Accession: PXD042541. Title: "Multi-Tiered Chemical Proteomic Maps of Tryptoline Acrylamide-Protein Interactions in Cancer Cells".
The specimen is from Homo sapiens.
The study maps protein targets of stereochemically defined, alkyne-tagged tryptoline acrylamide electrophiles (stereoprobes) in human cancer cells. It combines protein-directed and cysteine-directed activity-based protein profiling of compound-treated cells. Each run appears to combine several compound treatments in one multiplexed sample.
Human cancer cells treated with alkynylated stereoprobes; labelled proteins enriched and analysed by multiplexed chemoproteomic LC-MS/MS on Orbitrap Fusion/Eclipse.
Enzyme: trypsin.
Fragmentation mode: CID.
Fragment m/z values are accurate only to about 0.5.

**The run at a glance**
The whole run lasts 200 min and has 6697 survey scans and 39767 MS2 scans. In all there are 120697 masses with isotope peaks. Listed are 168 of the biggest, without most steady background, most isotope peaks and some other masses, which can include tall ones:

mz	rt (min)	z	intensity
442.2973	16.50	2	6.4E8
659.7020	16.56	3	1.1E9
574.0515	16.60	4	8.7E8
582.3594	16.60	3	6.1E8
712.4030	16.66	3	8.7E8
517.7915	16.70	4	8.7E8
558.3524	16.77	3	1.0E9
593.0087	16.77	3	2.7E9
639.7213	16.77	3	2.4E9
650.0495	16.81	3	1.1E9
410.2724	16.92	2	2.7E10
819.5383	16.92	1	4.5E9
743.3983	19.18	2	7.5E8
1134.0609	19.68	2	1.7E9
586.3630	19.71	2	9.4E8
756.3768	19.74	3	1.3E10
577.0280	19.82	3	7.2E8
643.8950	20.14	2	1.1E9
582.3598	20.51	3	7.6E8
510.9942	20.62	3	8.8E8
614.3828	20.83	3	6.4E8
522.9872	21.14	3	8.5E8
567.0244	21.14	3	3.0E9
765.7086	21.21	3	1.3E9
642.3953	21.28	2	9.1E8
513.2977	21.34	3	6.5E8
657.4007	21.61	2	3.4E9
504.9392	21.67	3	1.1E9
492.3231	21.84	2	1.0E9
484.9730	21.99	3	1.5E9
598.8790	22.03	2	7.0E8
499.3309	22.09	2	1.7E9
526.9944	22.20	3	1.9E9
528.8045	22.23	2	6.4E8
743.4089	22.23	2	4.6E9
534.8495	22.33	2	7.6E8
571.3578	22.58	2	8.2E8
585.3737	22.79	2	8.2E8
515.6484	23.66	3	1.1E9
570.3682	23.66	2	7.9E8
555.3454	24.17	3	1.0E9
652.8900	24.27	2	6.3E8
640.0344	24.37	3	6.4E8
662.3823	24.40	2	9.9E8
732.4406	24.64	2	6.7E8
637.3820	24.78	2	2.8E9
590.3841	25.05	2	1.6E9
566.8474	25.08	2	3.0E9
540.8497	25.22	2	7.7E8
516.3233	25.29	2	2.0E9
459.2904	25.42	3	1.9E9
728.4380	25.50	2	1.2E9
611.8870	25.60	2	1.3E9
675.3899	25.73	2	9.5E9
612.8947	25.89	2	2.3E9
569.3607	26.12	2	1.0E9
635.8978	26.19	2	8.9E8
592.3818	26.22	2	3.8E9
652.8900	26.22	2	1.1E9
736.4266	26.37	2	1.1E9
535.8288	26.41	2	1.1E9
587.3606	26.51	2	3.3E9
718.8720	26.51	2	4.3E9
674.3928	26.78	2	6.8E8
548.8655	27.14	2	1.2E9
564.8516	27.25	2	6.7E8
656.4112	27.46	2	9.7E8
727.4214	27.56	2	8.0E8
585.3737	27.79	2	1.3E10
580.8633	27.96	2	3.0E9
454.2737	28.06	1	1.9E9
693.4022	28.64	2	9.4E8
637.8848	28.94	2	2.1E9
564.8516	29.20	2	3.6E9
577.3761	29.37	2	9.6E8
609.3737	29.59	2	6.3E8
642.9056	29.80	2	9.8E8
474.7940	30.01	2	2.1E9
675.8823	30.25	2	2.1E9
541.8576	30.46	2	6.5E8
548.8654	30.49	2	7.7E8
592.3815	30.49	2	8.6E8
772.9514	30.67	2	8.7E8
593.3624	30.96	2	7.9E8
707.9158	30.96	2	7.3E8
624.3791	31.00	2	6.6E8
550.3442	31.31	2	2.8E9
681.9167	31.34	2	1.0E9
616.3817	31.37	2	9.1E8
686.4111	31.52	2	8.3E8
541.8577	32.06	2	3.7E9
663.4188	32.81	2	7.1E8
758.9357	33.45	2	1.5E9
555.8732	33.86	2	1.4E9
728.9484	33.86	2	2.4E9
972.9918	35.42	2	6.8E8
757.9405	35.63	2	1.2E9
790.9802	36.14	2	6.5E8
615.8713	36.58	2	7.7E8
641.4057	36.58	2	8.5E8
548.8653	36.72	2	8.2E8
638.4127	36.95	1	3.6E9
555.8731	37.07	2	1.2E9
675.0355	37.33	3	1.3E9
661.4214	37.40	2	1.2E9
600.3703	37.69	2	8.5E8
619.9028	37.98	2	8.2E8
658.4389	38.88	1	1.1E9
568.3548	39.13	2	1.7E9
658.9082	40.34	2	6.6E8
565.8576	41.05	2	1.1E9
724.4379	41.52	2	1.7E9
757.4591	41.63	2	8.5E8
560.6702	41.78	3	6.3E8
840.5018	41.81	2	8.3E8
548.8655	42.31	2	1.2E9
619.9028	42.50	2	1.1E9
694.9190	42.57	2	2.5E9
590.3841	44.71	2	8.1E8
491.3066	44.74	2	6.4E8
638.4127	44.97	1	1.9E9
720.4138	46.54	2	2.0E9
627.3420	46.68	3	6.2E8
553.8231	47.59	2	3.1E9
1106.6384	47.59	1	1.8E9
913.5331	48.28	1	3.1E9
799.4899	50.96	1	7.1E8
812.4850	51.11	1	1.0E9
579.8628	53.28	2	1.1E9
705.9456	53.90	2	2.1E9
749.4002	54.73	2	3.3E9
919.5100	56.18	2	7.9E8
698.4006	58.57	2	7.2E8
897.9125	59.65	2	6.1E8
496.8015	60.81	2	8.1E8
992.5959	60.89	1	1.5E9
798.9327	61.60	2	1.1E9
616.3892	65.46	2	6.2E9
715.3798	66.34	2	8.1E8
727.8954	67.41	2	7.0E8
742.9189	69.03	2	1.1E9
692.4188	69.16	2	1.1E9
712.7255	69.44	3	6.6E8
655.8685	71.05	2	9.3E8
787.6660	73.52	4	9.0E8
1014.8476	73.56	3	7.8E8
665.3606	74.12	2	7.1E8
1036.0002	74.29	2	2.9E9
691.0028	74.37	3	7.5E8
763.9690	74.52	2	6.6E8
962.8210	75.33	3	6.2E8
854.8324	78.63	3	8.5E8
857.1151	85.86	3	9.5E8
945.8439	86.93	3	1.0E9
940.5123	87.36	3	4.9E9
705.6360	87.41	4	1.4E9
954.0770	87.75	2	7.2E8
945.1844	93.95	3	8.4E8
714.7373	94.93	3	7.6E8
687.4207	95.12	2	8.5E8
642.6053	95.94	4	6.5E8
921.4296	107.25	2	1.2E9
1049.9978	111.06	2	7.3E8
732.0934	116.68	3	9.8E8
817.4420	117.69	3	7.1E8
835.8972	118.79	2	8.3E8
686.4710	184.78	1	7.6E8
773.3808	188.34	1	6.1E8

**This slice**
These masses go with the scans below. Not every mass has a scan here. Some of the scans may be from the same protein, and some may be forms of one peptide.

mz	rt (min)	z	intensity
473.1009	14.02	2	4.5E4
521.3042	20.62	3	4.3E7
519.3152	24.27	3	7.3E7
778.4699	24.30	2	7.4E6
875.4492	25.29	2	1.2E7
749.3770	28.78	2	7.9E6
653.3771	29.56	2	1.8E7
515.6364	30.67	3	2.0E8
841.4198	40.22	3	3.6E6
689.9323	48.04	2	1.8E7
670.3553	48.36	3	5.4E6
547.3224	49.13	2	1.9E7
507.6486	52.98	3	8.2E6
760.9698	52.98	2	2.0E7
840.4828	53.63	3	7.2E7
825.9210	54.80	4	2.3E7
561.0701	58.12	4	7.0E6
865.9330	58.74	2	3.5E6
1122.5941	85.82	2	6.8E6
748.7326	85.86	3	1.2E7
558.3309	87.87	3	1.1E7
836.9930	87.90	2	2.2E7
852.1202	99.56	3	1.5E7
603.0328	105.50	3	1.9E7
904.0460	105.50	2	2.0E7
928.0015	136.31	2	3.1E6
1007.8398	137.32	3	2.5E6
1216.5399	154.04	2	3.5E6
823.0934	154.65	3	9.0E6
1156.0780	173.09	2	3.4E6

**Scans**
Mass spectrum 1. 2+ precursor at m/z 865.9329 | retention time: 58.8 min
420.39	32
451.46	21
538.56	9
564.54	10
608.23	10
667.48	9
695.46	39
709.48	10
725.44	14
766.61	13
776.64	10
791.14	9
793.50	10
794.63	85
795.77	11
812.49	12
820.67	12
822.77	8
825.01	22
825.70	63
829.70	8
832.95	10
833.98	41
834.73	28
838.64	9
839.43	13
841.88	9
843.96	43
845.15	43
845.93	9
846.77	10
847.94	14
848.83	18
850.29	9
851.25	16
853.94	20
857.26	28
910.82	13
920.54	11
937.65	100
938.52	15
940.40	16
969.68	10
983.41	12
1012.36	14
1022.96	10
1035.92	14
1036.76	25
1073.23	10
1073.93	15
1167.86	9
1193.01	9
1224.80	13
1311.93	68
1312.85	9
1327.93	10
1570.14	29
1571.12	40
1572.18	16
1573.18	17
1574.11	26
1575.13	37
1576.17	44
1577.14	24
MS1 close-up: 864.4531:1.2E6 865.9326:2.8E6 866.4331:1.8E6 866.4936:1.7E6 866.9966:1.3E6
Sequences that fit:
1. (+304.21)-DSGMVPMTGFTQR (99%)
Assigned peaks:
* 709.48 = y6+
* 937.65 = y8+ +PM
* 1036.76 = y9+ +V
* 1167.86 = y10+ +M
* 1224.80 = y11+ +G
* 1311.93 = y12+ +S
* 420.39 = b1+ +(+304.21)-D
* 564.54 = b3+ +SG
* 695.46 = b4+ +M
* 794.63 = b5+ +V
* 1327.93 = b10+
* 776.64 = b5-H2O+
* 667.48 = a4+
* 766.61 = a5+
* 857.26 = precursor-H2O++
* 795.77 = b5+ 13C
* 938.52 = y8+ 13C
* 1312.85 = y12+ 13C

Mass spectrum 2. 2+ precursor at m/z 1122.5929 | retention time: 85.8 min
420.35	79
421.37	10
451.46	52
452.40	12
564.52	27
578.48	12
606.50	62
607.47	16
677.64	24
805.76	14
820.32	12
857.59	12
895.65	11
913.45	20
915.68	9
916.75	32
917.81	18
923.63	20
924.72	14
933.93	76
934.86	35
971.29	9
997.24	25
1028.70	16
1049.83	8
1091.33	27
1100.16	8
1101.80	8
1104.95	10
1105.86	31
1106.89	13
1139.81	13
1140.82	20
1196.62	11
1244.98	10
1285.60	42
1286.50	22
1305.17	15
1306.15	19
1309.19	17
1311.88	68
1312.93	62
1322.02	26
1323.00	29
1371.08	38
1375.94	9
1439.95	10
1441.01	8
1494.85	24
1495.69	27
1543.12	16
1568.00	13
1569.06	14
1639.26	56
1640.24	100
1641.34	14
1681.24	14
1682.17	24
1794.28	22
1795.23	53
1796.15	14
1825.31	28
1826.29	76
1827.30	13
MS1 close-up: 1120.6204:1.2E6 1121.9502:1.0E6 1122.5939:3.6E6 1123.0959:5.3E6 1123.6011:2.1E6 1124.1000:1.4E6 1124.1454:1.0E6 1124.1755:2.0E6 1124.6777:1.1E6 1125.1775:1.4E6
Sequences that fit:
1. (+304.21)-DWPGYSEGDQQLLK(+304.21) (99%)
Assigned peaks:
* 451.46 = y1+ +K(+304.21)
* 564.52 = y2+ +L
* 677.64 = y3+ +L
* 805.76 = y4+ +Q
* 933.93 = y5+ +Q
* 1105.86 = y7+ +GD
* 1322.02 = y9+ +SE
* 1639.26 = y12+ +PGY
* 820.32 = y12++
* 1825.31 = y13+ +W
* 913.45 = y13++
* 420.35 = b1+ +(+304.21)-D
* 606.50 = b2+ +W
* 923.63 = b5+ +PGY
* 1139.81 = b7+ +SE
* 1196.62 = b8+ +G
* 1311.88 = b9+ +D
* 1439.95 = b10+ +Q
* 1568.00 = b11+ +Q
* 1794.28 = b13+ +LL
* 915.68 = y5-H2O+
* 916.75 = y5-NH3+
* 578.48 = a2+
* 895.65 = a5+
* 421.37 = b1+ 13C
* 452.40 = y1+ 13C
* 607.47 = b2+ 13C
* 917.81 = y5-NH3+ 13C
* 924.72 = b5+ 13C
* 934.86 = y5+ 13C
* 1106.89 = y7+ 13C
* 1312.93 = b9+ 13C
* 1441.01 = b10+ 13C
* 1569.06 = b11+ 13C

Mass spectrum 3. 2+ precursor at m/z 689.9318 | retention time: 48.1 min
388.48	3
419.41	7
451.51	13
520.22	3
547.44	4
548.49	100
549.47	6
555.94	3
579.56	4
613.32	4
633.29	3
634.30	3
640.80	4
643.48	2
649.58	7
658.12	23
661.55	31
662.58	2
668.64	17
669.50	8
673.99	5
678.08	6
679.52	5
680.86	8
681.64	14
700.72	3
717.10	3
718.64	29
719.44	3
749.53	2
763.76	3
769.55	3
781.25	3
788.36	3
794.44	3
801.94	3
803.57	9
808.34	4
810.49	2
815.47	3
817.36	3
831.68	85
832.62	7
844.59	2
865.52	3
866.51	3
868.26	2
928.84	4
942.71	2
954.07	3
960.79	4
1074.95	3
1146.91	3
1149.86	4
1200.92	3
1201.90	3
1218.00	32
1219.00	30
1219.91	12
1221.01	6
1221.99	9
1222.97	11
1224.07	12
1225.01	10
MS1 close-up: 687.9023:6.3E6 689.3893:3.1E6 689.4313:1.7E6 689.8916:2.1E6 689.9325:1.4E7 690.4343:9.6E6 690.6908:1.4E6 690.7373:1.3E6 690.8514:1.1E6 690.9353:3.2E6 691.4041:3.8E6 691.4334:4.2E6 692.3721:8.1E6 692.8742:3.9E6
Sequences that fit:
1. (+304.21)-NELGLPK(+304.21) (95%)
Assigned peaks:
* 451.51 = y1+ +K(+304.21)
* 718.64 = y4+ +GLP
* 831.68 = y5+ +L
* 960.79 = y6+ +E
* 419.41 = b1+ +(+304.21)-N
* 928.84 = b6+
* 942.71 = y6-H2O+
* 643.48 = b3-H2O+
* 803.57 = a5+
* 548.49 = y2+ or b2+
* 661.55 = b3+ or y3+
* 680.86 = precursor-H2O++
* 719.44 = y4+ 13C
* 832.62 = y5+ 13C

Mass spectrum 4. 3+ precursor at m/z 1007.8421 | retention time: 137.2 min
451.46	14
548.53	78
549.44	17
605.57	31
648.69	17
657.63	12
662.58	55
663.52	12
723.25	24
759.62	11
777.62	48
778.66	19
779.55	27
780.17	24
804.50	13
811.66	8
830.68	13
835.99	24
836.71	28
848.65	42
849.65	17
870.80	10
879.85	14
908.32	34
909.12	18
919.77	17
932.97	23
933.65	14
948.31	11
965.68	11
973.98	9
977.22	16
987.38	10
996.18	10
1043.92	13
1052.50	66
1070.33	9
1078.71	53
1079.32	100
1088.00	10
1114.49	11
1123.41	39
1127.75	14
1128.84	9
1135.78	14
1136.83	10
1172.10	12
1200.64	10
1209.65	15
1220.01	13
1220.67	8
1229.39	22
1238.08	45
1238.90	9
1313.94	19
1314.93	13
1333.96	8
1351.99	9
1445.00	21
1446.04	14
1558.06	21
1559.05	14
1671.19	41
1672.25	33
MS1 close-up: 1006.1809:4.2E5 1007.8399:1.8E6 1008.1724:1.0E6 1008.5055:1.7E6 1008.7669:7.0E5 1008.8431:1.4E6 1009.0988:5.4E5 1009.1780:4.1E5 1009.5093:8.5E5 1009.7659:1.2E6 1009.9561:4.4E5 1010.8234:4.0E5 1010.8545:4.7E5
Sequences that fit:
1. (+304.21)-YDIDTNTWMLLSEDTAADGGPK(+304.21) (99%)
Assigned peaks:
* 451.46 = y1+ +K(+304.21)
* 548.53 = y2+ +P
* 605.57 = y3+ +G
* 662.58 = y4+ +G
* 777.62 = y5+ +D
* 848.65 = y6+ +A
* 919.77 = y7+ +A
* 1135.78 = y9+ +DT
* 948.31 = y15++
* 811.66 = b4+
* 1127.75 = b7+ +TNT
* 657.63 = b8++ +W
* 1558.06 = b10+ +ML
* 835.99 = b11++ +L
* 879.85 = b12++ +S
* 1052.50 = b15++ +EDT
* 1088.00 = b16++ +A
* 1123.41 = b17++ +A
* 759.62 = y5-H2O+
* 830.68 = y6-H2O+
* 870.80 = b12-H2O++
* 1078.71 = b16-H2O++
* 549.44 = y2+ 13C
* 663.52 = y4+ 13C
* 778.66 = y5+ 13C
* 849.65 = y6+ 13C
* 1128.84 = b7+ 13C
* 1136.83 = y9+ 13C
* 1559.05 = b10+ 13C

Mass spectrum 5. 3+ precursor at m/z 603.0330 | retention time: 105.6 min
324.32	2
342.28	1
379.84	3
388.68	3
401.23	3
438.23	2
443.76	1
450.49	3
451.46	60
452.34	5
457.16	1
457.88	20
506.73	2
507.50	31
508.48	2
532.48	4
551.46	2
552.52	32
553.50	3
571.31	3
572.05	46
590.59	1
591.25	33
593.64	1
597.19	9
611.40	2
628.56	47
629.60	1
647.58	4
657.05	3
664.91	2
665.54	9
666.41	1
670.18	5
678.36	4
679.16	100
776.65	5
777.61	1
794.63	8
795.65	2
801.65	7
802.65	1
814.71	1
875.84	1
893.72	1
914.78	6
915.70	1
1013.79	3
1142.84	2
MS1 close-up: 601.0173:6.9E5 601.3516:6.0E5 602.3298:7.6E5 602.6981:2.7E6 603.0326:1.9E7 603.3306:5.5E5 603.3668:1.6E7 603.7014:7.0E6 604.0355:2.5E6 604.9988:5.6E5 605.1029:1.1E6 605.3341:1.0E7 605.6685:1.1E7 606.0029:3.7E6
Sequences that fit:
1. (+304.21)-LNPGDIVELTK(+304.21) (99%)
Assigned peaks:
* 451.46 = y1+ +K(+304.21)
* 552.52 = y2+ +T
* 665.54 = y3+ +L
* 794.63 = y4+ +E
* 893.72 = y5+ +V
* 532.48 = b2+ +(+304.21)-LN
* 801.65 = b5+ +PGD
* 914.78 = b6+ +I
* 457.88 = b6++
* 1013.79 = b7+ +V
* 507.50 = b7++
* 1142.84 = b8+ +E
* 572.05 = b8++
* 628.56 = b9++ +L
* 679.16 = b10++ +T
* 647.58 = y3-H2O+
* 776.65 = y4-H2O+
* 670.18 = b10-H2O++
* 597.19 = precursor-H2O+++
* 452.34 = y1+ 13C
* 553.50 = y2+ 13C
* 666.41 = y3+ 13C
* 777.61 = y4-H2O+ 13C
* 795.65 = y4+ 13C
* 802.65 = b5+ 13C
* 915.70 = b6+ 13C

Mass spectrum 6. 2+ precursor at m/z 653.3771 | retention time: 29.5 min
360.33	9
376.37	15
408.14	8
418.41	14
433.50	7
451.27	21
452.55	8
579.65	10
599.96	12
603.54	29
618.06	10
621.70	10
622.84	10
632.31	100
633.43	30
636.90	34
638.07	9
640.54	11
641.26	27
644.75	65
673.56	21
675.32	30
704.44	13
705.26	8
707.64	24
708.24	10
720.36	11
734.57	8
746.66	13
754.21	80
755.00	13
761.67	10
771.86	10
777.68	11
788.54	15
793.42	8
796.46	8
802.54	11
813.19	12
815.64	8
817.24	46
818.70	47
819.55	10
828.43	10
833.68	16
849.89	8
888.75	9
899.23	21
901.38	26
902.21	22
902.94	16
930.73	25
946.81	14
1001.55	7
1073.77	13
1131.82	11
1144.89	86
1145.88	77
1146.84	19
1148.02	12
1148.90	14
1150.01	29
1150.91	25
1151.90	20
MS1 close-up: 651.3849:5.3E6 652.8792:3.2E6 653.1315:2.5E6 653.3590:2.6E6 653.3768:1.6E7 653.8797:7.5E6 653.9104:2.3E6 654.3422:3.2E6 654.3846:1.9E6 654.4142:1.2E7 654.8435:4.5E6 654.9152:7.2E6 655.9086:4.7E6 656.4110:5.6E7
Sequences that fit:
1. (+304.21)-AGAESILANR (90%)
Assigned peaks:
* 360.33 = y3+ +ANR
* 673.56 = y6+ +SIL
* 802.54 = y7+ +E
* 930.73 = y9+ +GA
* 376.37 = b1+ +(+304.21)-A
* 433.50 = b2+ +G
* 720.36 = b5+ +AES
* 833.68 = b6+ +I
* 946.81 = b7+ +L
* 1131.82 = b9+ +AN
* 815.64 = b6-H2O+
* 644.75 = precursor-H2O++

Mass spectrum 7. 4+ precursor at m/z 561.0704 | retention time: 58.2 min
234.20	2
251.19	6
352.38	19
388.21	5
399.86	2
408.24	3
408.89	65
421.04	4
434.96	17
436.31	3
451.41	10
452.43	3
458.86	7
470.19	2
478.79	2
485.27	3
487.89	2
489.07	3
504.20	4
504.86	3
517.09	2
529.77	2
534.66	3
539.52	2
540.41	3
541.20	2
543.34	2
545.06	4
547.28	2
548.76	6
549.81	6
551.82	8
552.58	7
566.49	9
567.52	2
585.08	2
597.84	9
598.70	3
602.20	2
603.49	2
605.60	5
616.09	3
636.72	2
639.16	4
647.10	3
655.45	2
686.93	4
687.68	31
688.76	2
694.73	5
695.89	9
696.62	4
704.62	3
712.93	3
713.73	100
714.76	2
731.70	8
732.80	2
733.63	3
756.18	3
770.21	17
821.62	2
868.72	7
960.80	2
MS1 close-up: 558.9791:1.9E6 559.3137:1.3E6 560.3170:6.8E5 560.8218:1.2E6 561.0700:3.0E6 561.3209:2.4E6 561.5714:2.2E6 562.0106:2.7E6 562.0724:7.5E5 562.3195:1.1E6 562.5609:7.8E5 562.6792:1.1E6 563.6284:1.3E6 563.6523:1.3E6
Sequences that fit:
1. (+304.21)-IALEHPMLTDIHDK(+304.21) (99%)
Assigned peaks:
* 451.41 = y1+ +K(+304.21)
* 566.49 = y2+ +D
* 352.38 = y3++ +H
* 408.89 = y4++ +I
* 639.16 = y8++
* 687.68 = y9++ +P
* 756.18 = y10++ +H
* 731.70 = b4+
* 868.72 = b5+ +H
* 434.96 = b5++
* 605.60 = b8++ +PML
* 713.73 = b10++ +TD
* 770.21 = b11++ +I
* 597.84 = b13+++ +HD
* 452.43 = y1+ 13C
* 567.52 = y2+ 13C
* 732.80 = b4+ 13C

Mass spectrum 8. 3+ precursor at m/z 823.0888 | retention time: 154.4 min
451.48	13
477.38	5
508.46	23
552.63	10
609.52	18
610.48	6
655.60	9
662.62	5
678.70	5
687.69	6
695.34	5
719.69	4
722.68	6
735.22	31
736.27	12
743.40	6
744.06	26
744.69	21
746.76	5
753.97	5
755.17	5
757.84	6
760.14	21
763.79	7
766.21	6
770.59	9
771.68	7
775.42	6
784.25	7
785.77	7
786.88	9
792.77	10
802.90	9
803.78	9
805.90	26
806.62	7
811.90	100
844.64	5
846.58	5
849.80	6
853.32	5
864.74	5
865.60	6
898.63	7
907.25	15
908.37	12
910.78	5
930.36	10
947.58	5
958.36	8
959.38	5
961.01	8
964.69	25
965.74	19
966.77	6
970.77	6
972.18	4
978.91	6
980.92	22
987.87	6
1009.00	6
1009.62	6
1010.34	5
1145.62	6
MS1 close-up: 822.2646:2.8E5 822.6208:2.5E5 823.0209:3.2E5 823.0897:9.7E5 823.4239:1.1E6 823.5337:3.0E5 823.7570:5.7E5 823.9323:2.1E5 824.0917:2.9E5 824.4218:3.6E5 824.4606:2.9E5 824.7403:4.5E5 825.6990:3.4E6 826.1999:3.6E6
Sequences that fit:
1. RSELFEAFDLFDVQDFGK(+304.21) (99%)
Assigned peaks:
* 451.48 = y1+ +K(+304.21)
* 508.46 = y2+ +G
* 655.60 = y3+ +F
* 770.59 = y4+ +D
* 898.63 = y5+ +Q
* 744.69 = y10++
* 907.25 = b15++
* 980.92 = b16++ +F

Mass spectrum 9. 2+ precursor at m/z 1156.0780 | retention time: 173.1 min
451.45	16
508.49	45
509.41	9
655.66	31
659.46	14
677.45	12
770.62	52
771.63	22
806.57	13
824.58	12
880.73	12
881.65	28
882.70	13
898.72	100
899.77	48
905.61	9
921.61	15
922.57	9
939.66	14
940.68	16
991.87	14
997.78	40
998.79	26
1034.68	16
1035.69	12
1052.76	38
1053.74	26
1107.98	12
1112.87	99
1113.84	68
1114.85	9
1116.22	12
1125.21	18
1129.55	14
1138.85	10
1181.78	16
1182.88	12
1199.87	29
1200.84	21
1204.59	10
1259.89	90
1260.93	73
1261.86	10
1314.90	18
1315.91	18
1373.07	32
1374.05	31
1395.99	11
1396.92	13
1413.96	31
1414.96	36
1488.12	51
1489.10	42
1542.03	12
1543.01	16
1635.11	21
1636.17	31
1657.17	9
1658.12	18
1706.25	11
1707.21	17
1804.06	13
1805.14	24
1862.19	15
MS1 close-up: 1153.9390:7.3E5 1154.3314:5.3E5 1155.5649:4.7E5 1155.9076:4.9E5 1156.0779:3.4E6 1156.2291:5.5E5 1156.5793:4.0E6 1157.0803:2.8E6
Compared with scan 8, this peptide measures about 156.10 Da lighter. Shared peaks include that scan's y1+, y2+, y3+, y4+ and y5+.
Sequences that fit:
1. SELFEAFDLFDVQDFGK(+304.21) (99%)
Assigned peaks:
* 451.45 = y1+ +K(+304.21)
* 508.49 = y2+ +G
* 655.66 = y3+ +F
* 770.62 = y4+ +D
* 898.72 = y5+ +Q
* 997.78 = y6+ +V
* 1112.87 = y7+ +D
* 1259.89 = y8+ +F
* 1373.07 = y9+ +L
* 1488.12 = y10+ +D
* 1635.11 = y11+ +F
* 1706.25 = y12+ +A
* 991.87 = y14++ +FE
* 677.45 = b6+
* 824.58 = b7+ +F
* 939.66 = b8+ +D
* 1052.76 = b9+ +L
* 1199.87 = b10+ +F
* 1314.90 = b11+ +D
* 1413.96 = b12+ +V
* 1542.03 = b13+ +Q
* 1657.17 = b14+ +D
* 1804.06 = b15+ +F
* 880.73 = y5-H2O+
* 881.65 = y5-NH3+
* 659.46 = b6-H2O+
* 806.57 = b7-H2O+
* 921.61 = b8-H2O+
* 1034.68 = b9-H2O+
* 1181.78 = b10-H2O+
* 1395.99 = b12-H2O+
* 509.41 = y2+ 13C
* 771.63 = y4+ 13C
* 882.70 = y5-NH3+ 13C
* 899.77 = y5+ 13C
* 922.57 = b8-H2O+ 13C
* 998.79 = y6+ 13C
* 1035.69 = b9-H2O+ 13C
* 1053.74 = b9+ 13C
* 1113.84 = y7+ 13C
* 1182.88 = b10-H2O+ 13C
* 1200.84 = b10+ 13C
* 1260.93 = y8+ 13C
* 1315.91 = b11+ 13C
* 1374.05 = y9+ 13C
* 1489.10 = y10+ 13C

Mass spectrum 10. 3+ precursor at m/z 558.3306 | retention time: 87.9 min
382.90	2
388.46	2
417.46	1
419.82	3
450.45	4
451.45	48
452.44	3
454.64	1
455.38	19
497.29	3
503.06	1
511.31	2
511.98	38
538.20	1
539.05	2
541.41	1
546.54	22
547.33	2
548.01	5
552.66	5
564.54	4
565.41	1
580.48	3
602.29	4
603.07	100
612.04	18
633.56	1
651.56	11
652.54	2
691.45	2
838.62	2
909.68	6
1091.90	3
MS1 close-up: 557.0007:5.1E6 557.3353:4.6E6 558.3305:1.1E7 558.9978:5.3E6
Sequences that fit:
1. (+304.21)-DAAEFAISIK(+304.21) (99%)
Assigned peaks:
* 451.45 = y1+ +K(+304.21)
* 564.54 = y2+ +I
* 651.56 = y3+ +S
* 382.90 = y4++ +I
* 691.45 = b4+
* 419.82 = b5++ +F
* 909.68 = b6+ +A
* 455.38 = b6++
* 511.98 = b7++ +I
* 612.04 = b9++ +SI
* 603.07 = b9-H2O++
* 546.54 = y2-H2O+ or b8-H2O++
* 552.66 = precursor-H2O+++
* 452.44 = y1+ 13C
* 565.41 = y2+ 13C
* 652.54 = y3+ 13C

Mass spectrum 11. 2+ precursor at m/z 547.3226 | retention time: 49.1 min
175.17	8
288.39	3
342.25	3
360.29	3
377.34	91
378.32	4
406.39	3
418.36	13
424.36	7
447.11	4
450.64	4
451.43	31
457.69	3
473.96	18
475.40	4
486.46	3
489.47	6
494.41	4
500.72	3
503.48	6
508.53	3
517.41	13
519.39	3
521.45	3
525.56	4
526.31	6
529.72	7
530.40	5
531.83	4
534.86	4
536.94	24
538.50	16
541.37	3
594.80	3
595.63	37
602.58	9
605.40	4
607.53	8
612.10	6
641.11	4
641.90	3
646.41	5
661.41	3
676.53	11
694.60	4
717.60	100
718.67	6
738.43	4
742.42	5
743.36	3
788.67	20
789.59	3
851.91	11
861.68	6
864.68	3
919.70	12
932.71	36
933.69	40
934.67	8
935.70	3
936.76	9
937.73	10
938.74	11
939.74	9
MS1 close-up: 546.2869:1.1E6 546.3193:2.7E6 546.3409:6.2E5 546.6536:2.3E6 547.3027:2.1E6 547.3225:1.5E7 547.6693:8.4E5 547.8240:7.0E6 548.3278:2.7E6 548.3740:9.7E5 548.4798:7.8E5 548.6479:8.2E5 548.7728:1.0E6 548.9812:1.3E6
Sequences that fit:
1. (+304.21)-LALDAMR (95%)
Assigned peaks:
* 175.17 = y1+ +R
* 377.34 = y3+ +AM
* 605.40 = y5+ +LD
* 676.53 = y6+ +A
* 418.36 = b1+ +(+304.21)-L
* 489.47 = b2+ +A
* 602.58 = b3+ +L
* 717.60 = b4+ +D
* 788.67 = b5+ +A
* 919.70 = b6+ +M
* 360.29 = y3-NH3+
* 475.40 = y4-NH3+
* 538.50 = precursor-H2O++
* 378.32 = y3+ 13C
* 718.67 = b4+ 13C
* 789.59 = b5+ 13C

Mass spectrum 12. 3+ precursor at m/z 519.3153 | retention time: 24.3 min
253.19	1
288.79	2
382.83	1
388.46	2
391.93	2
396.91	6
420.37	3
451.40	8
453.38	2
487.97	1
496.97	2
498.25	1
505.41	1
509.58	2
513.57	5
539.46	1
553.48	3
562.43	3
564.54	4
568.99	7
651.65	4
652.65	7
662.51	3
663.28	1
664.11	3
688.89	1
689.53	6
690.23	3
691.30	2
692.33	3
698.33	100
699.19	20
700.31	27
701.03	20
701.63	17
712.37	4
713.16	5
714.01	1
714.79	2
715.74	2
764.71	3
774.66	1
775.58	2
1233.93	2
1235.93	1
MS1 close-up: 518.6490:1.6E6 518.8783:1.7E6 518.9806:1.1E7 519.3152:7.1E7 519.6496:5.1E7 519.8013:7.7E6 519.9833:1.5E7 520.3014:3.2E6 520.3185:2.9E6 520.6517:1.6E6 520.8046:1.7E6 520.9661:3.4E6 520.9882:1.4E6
Sequences that fit:
1. (+304.21)-DRSELSLK(+304.21) (90%)
Assigned peaks:
* 451.40 = y1+ +K(+304.21)
* 564.54 = y2+ +L
* 651.65 = y3+ +S
* 764.71 = y4+ +L
* 568.99 = y7++ +RSE
* 420.37 = b1+ +(+304.21)-D
* 396.91 = b4++ +RSE
* 496.97 = b6++ +LS
* 553.48 = b7++ +L
* 775.58 = b4-NH3+
* 513.57 = precursor-H2O+++

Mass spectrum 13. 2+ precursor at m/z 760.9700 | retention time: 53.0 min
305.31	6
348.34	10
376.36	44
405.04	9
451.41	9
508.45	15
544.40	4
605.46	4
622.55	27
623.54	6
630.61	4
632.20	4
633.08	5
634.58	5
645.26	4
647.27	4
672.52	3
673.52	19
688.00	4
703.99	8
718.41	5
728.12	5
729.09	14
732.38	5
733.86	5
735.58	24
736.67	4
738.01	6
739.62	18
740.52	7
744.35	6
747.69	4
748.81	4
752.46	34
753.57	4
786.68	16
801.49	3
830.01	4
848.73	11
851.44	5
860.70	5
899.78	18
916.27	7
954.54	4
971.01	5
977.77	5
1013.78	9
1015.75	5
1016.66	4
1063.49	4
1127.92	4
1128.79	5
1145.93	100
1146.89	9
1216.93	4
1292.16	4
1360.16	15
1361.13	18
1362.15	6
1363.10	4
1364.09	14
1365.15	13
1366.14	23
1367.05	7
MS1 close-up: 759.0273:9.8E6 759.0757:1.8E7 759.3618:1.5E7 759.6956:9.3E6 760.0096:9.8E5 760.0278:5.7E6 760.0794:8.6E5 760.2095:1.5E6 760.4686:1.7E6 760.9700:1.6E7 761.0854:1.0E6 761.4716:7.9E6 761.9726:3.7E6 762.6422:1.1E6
Sequences that fit:
1. (+304.21)-APAEILNGK(+304.21) (99%)
Assigned peaks:
* 451.41 = y1+ +K(+304.21)
* 508.45 = y2+ +G
* 622.55 = y3+ +N
* 735.58 = y4+ +L
* 848.73 = y5+ +I
* 977.77 = y6+ +E
* 1145.93 = y8+ +PA
* 376.36 = b1+ +(+304.21)-A
* 544.40 = b3+ +PA
* 673.52 = b4+ +E
* 786.68 = b5+ +I
* 899.78 = b6+ +L
* 1013.78 = b7+ +N
* 605.46 = y3-NH3+
* 1127.92 = y8-H2O+
* 1128.79 = y8-NH3+
* 348.34 = a1+
* 752.46 = precursor-H2O++
* 623.54 = y3+ 13C
* 736.67 = y4+ 13C
* 1146.89 = y8+ 13C

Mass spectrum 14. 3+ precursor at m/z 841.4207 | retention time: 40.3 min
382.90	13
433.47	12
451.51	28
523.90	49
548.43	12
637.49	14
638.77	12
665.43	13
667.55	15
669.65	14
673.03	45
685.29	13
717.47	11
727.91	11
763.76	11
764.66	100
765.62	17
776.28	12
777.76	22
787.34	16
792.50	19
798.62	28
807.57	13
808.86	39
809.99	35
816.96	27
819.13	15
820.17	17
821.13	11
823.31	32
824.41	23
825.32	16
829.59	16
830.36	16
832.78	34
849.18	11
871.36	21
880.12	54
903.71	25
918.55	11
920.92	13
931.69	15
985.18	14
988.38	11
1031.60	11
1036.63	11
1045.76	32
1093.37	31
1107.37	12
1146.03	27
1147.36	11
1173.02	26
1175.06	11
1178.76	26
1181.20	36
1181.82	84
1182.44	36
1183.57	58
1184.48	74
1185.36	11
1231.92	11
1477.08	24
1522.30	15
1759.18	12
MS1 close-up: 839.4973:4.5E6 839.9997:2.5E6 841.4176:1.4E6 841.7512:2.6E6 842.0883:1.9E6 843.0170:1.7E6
Sequences that fit:
1. (+304.21)-QSYK(+304.21)NDFNAEYSEYR (90%)
Assigned peaks:
* 717.47 = y5+
* 1031.60 = y8+ +NAE
* 920.92 = y12++
* 1045.76 = y14++ +SY
* 433.47 = b1+ +(+304.21)-Q
* 673.03 = b6++
* 903.71 = b10++
* 985.18 = b11++ +Y
* 1093.37 = b13++ +SE
* 1175.06 = b14++ +Y
* 1036.63 = y14-H2O++
* 665.43 = b3-H2O+

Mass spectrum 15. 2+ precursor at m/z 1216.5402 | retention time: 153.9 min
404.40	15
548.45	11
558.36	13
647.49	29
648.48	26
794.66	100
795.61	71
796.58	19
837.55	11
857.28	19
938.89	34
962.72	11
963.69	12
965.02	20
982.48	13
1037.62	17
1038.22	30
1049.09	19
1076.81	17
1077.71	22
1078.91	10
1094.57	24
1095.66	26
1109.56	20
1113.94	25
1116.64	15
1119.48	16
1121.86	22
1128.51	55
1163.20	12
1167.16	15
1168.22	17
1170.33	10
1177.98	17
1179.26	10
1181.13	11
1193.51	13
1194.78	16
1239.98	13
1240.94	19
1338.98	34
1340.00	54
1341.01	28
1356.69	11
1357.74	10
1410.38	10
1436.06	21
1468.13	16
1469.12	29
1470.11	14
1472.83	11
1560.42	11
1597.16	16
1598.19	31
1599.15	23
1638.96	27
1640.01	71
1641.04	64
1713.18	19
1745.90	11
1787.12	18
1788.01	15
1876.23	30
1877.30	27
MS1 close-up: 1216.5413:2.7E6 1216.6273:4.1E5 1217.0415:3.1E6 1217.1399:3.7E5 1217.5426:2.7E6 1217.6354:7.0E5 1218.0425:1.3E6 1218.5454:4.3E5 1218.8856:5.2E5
Sequences that fit:
1. (+304.21)-VGWFPANYVEEDYSEYC(+57.02) (99%)
Assigned peaks:
* 558.36 = y4+
* 1094.57 = y8+
* 1193.51 = y9+ +V
* 1356.69 = y10+ +Y
* 1638.96 = y13+ +PAN
* 404.40 = b1+ +(+304.21)-V
* 647.49 = b3+ +GW
* 794.66 = b4+ +F
* 962.72 = b6+ +PA
* 1076.81 = b7+ +N
* 1239.98 = b8+ +Y
* 1338.98 = b9+ +V
* 1468.13 = b10+ +E
* 1597.16 = b11+ +E
* 1357.74 = y10+ 13C

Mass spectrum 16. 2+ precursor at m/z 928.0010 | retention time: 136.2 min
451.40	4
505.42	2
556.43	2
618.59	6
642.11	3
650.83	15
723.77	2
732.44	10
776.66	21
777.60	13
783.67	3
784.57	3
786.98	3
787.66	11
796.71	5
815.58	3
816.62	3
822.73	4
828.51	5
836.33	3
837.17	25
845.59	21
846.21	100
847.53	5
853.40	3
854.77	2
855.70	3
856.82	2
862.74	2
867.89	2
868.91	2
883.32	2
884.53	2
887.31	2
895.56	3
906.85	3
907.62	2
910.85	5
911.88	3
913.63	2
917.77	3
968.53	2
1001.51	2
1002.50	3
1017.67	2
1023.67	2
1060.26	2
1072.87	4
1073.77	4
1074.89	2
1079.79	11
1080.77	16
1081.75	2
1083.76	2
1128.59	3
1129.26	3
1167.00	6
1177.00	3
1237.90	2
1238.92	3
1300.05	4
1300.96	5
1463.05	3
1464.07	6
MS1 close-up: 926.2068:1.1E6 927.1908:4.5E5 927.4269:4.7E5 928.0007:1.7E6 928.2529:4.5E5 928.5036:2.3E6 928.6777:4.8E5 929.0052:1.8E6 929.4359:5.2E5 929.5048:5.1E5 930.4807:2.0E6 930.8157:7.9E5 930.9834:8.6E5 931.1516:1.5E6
Sequences that fit:
1. (+304.21)-EALGTPGAANLYQVF (99%)
Assigned peaks:
* 556.43 = y4+
* 783.67 = y6+ +NL
* 854.77 = y7+ +A
* 1079.79 = y10+ +PGA
* 1237.90 = y12+ +GT
* 505.42 = b2+ +(+304.21)-EA
* 618.59 = b3+ +L
* 776.66 = b5+ +GT
* 1072.87 = b9+
* 1300.05 = b11+ +NL
* 1463.05 = b12+ +Y
* 855.70 = b6-H2O+
* 845.59 = a6+
* 777.60 = b5+ 13C

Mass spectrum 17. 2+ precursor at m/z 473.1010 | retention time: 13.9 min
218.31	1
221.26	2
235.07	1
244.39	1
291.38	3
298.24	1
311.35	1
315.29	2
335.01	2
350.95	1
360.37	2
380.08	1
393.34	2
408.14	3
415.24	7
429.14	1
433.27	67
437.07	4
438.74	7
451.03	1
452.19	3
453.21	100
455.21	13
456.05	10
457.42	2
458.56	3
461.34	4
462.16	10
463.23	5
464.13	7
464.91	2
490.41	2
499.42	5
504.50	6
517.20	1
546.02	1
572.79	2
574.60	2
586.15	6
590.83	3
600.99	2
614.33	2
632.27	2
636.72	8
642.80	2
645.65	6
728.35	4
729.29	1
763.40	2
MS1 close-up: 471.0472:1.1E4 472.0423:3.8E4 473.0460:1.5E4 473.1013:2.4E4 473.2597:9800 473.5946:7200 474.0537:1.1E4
Sequences that fit: not identified

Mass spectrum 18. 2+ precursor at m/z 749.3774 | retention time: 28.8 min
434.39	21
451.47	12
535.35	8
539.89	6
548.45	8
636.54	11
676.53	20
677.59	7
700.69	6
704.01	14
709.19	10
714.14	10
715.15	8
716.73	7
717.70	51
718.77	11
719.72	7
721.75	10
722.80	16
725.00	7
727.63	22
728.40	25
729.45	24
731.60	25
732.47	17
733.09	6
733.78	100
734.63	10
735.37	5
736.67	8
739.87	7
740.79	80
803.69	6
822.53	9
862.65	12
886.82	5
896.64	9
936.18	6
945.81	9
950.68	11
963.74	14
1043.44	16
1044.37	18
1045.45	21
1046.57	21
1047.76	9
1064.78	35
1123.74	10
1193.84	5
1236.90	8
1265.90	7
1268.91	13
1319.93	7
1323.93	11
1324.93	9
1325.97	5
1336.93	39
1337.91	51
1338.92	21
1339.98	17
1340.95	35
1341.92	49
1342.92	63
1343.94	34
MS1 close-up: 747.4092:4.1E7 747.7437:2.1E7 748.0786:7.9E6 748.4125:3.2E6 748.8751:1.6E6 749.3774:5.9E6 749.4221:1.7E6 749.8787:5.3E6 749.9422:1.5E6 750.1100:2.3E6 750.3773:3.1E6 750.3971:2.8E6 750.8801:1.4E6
Sequences that fit:
1. (+304.21)-ENQWTC(+57.02)ISR (99%)
Assigned peaks:
* 535.35 = y4+
* 636.54 = y5+ +T
* 822.53 = y6+ +W
* 950.68 = y7+ +Q
* 1064.78 = y8+ +N
* 434.39 = b1+ +(+304.21)-E
* 548.45 = b2+ +N
* 676.53 = b3+ +Q
* 862.65 = b4+ +W
* 963.74 = b5+ +T
* 1123.74 = b6+ +C(+57.02)
* 1236.90 = b7+ +I
* 1323.93 = b8+ +S
* 740.79 = precursor-H2O++
* 677.59 = b3+ 13C
* 1324.93 = b8+ 13C

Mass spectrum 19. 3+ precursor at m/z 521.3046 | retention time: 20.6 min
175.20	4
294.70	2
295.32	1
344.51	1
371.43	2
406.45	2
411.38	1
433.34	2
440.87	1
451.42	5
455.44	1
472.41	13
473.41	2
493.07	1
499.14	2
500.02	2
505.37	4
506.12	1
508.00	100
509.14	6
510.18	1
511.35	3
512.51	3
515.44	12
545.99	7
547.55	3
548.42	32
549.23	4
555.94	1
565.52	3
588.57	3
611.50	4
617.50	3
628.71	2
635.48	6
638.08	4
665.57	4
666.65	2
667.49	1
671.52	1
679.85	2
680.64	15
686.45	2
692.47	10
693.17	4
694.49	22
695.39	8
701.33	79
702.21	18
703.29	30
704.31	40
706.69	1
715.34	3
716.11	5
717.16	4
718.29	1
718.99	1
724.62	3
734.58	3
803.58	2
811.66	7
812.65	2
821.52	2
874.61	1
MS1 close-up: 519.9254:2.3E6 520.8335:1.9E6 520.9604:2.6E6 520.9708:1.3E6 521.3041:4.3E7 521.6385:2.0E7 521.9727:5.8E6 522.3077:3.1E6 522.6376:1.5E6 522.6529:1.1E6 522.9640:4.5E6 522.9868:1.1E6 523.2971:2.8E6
Sequences that fit:
1. (+304.21)-QDSVSLRPSIR (99%)
Assigned peaks:
* 175.20 = y1+ +R
* 472.41 = y4+ +PSI
* 508.00 = y9++
* 565.52 = y10++ +D
* 433.34 = b1+ +(+304.21)-Q
* 548.42 = b2+ +D
* 635.48 = b3+ +S
* 734.58 = b4+ +V
* 545.99 = b7++ +SLR
* 638.08 = b9++ +PS
* 694.49 = b10++ +I
* 617.50 = b3-H2O+
* 515.44 = precursor-H2O+++
* 473.41 = y4+ 13C
* 549.23 = b2+ 13C

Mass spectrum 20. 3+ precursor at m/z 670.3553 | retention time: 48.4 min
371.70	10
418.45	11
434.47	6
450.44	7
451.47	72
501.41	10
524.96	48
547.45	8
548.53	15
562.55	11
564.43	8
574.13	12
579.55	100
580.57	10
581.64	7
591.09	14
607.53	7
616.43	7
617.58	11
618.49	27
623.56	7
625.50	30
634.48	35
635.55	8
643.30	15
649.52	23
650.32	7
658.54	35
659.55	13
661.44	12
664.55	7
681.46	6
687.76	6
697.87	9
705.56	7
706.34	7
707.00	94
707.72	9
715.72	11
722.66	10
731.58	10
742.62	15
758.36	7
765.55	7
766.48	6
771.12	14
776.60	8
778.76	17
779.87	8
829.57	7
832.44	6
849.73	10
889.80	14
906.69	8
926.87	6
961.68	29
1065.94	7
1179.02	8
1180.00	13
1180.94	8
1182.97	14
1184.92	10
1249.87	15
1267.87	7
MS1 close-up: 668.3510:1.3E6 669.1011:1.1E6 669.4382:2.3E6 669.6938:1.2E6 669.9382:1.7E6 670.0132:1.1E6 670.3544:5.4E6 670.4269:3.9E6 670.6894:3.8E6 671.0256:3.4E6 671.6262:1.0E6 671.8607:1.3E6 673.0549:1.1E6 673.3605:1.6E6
Sequences that fit:
1. (+304.21)-ITVC(+57.02)ATDDSYQK(+304.21) (99%)
Assigned peaks:
* 451.47 = y1+ +K(+304.21)
* 579.55 = y2+ +Q
* 742.62 = y3+ +Y
* 829.57 = y4+ +S
* 616.43 = y8++
* 418.45 = b1+ +(+304.21)-I
* 618.49 = b3+ +TV
* 849.73 = b5+ +C(+57.02)A
* 591.09 = b8++ +TDD
* 1267.87 = b9+ +S
* 634.48 = b9++
* 434.47 = y1-NH3+
* 562.55 = y2-NH3+
* 607.53 = y8-H2O++
* 501.41 = b2-H2O+
* 625.50 = b9-H2O++
* 707.00 = b10-H2O++
* 771.12 = b11-H2O++
* 664.55 = precursor-H2O+++
* 580.57 = y2+ 13C

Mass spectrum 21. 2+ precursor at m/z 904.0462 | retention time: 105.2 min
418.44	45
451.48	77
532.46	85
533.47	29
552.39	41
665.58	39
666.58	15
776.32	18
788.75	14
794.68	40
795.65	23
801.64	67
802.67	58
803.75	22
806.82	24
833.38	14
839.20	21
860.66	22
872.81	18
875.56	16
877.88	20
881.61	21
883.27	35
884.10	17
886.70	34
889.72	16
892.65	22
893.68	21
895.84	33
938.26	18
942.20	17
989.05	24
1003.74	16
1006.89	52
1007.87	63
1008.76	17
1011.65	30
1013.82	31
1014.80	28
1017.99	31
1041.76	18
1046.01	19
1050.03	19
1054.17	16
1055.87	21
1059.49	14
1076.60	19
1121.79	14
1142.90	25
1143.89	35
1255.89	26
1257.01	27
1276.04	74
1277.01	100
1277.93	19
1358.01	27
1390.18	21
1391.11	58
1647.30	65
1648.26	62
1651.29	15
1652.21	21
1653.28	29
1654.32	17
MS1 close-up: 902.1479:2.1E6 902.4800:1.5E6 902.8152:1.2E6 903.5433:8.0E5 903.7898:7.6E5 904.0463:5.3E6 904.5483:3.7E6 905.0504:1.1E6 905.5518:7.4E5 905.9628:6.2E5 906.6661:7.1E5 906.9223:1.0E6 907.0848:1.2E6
Same neutral mass as scan 5, in a different charge state and at about the same time. Recurring here: that scan's b5+, b7+, b8+, y1+, y2+, y3+, y4+ and y5+.
Sequences that fit:
1. (+304.21)-LNPGDIVELTK(+304.21) (99%)
Assigned peaks:
* 451.48 = y1+ +K(+304.21)
* 552.39 = y2+ +T
* 665.58 = y3+ +L
* 794.68 = y4+ +E
* 893.68 = y5+ +V
* 1006.89 = y6+ +I
* 1121.79 = y7+ +D
* 1276.04 = y9+ +PG
* 418.44 = b1+ +(+304.21)-L
* 532.46 = b2+ +N
* 801.64 = b5+ +PGD
* 1013.82 = b7+ +IV
* 1142.90 = b8+ +E
* 1255.89 = b9+ +L
* 533.47 = b2+ 13C
* 666.58 = y3+ 13C
* 795.65 = y4+ 13C

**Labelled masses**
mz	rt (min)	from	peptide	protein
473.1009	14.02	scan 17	unknown	-
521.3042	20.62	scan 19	(+304.21)-QDSVSLRPSIR	ELL
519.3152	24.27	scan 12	(+304.21)-DRSELSLK(+304.21)	VAV1
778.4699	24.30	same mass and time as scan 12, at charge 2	(+304.21)-DRSELSLK(+304.21)	VAV1
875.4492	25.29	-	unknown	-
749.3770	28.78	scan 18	(+304.21)-ENQWTC(+57.02)ISR	MKLN1
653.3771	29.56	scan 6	(+304.21)-AGAESILANR	VAV1
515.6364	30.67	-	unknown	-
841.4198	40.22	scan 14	(+304.21)-QSYK(+304.21)NDFNAEYSEYR	ELL
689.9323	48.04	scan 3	(+304.21)-NELGLPK(+304.21)	VAV1 (or a close relative)
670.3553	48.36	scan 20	(+304.21)-ITVC(+57.02)ATDDSYQK(+304.21)	ELL
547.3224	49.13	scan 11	(+304.21)-LALDAMR	VAV1
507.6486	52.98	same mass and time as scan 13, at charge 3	(+304.21)-APAEILNGK(+304.21)	MTHFD1
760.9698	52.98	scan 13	(+304.21)-APAEILNGK(+304.21)	MTHFD1
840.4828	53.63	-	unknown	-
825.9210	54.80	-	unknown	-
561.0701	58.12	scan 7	(+304.21)-IALEHPMLTDIHDK(+304.21)	MKLN1
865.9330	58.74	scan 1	(+304.21)-DSGMVPMTGFTQR	MKLN1
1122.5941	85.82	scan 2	(+304.21)-DWPGYSEGDQQLLK(+304.21)	ELL
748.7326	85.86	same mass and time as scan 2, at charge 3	(+304.21)-DWPGYSEGDQQLLK(+304.21)	ELL
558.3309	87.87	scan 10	(+304.21)-DAAEFAISIK(+304.21)	VAV1
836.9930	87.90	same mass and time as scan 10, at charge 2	(+304.21)-DAAEFAISIK(+304.21)	VAV1
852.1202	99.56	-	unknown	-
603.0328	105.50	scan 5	(+304.21)-LNPGDIVELTK(+304.21)	VAV1
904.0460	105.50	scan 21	(+304.21)-LNPGDIVELTK(+304.21)	VAV1
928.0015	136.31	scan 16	(+304.21)-EALGTPGAANLYQVF	VAV1
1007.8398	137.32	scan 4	(+304.21)-YDIDTNTWMLLSEDTAADGGPK(+304.21)	MKLN1
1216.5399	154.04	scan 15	(+304.21)-VGWFPANYVEEDYSEYC(+57.02)	VAV1
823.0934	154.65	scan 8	RSELFEAFDLFDVQDFGK(+304.21)	VAV1
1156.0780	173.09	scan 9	SELFEAFDLFDVQDFGK(+304.21)	VAV1

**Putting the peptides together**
- Scans 1, 4, 7 and 18: 4 peptides of Muskelin (MKLN1, Q9UL63). These scans cover residues 202-215, 307-315, 364-385 and 505-517 of its 735 residues.
- Scans 2, 14, 19 and 20: 4 peptides of RNA polymerase II elongation factor ELL (ELL, P55199). These scans cover residues 45-55, 118-129, 272-285 and 523-537 of its 621 residues.
- Scans 3, 5, 6, 8, 9, 10, 11, 12, 15, 16 and 21: 10 peptides of Proto-oncogene vav (VAV1, P15498). These scans cover residues 90-107, 256-270, 358-364, 590-596, 619-629, 679-688, 701-710, 797-804 and 829-845 of its 845 residues. 1 of the peptides could also come from a close relative.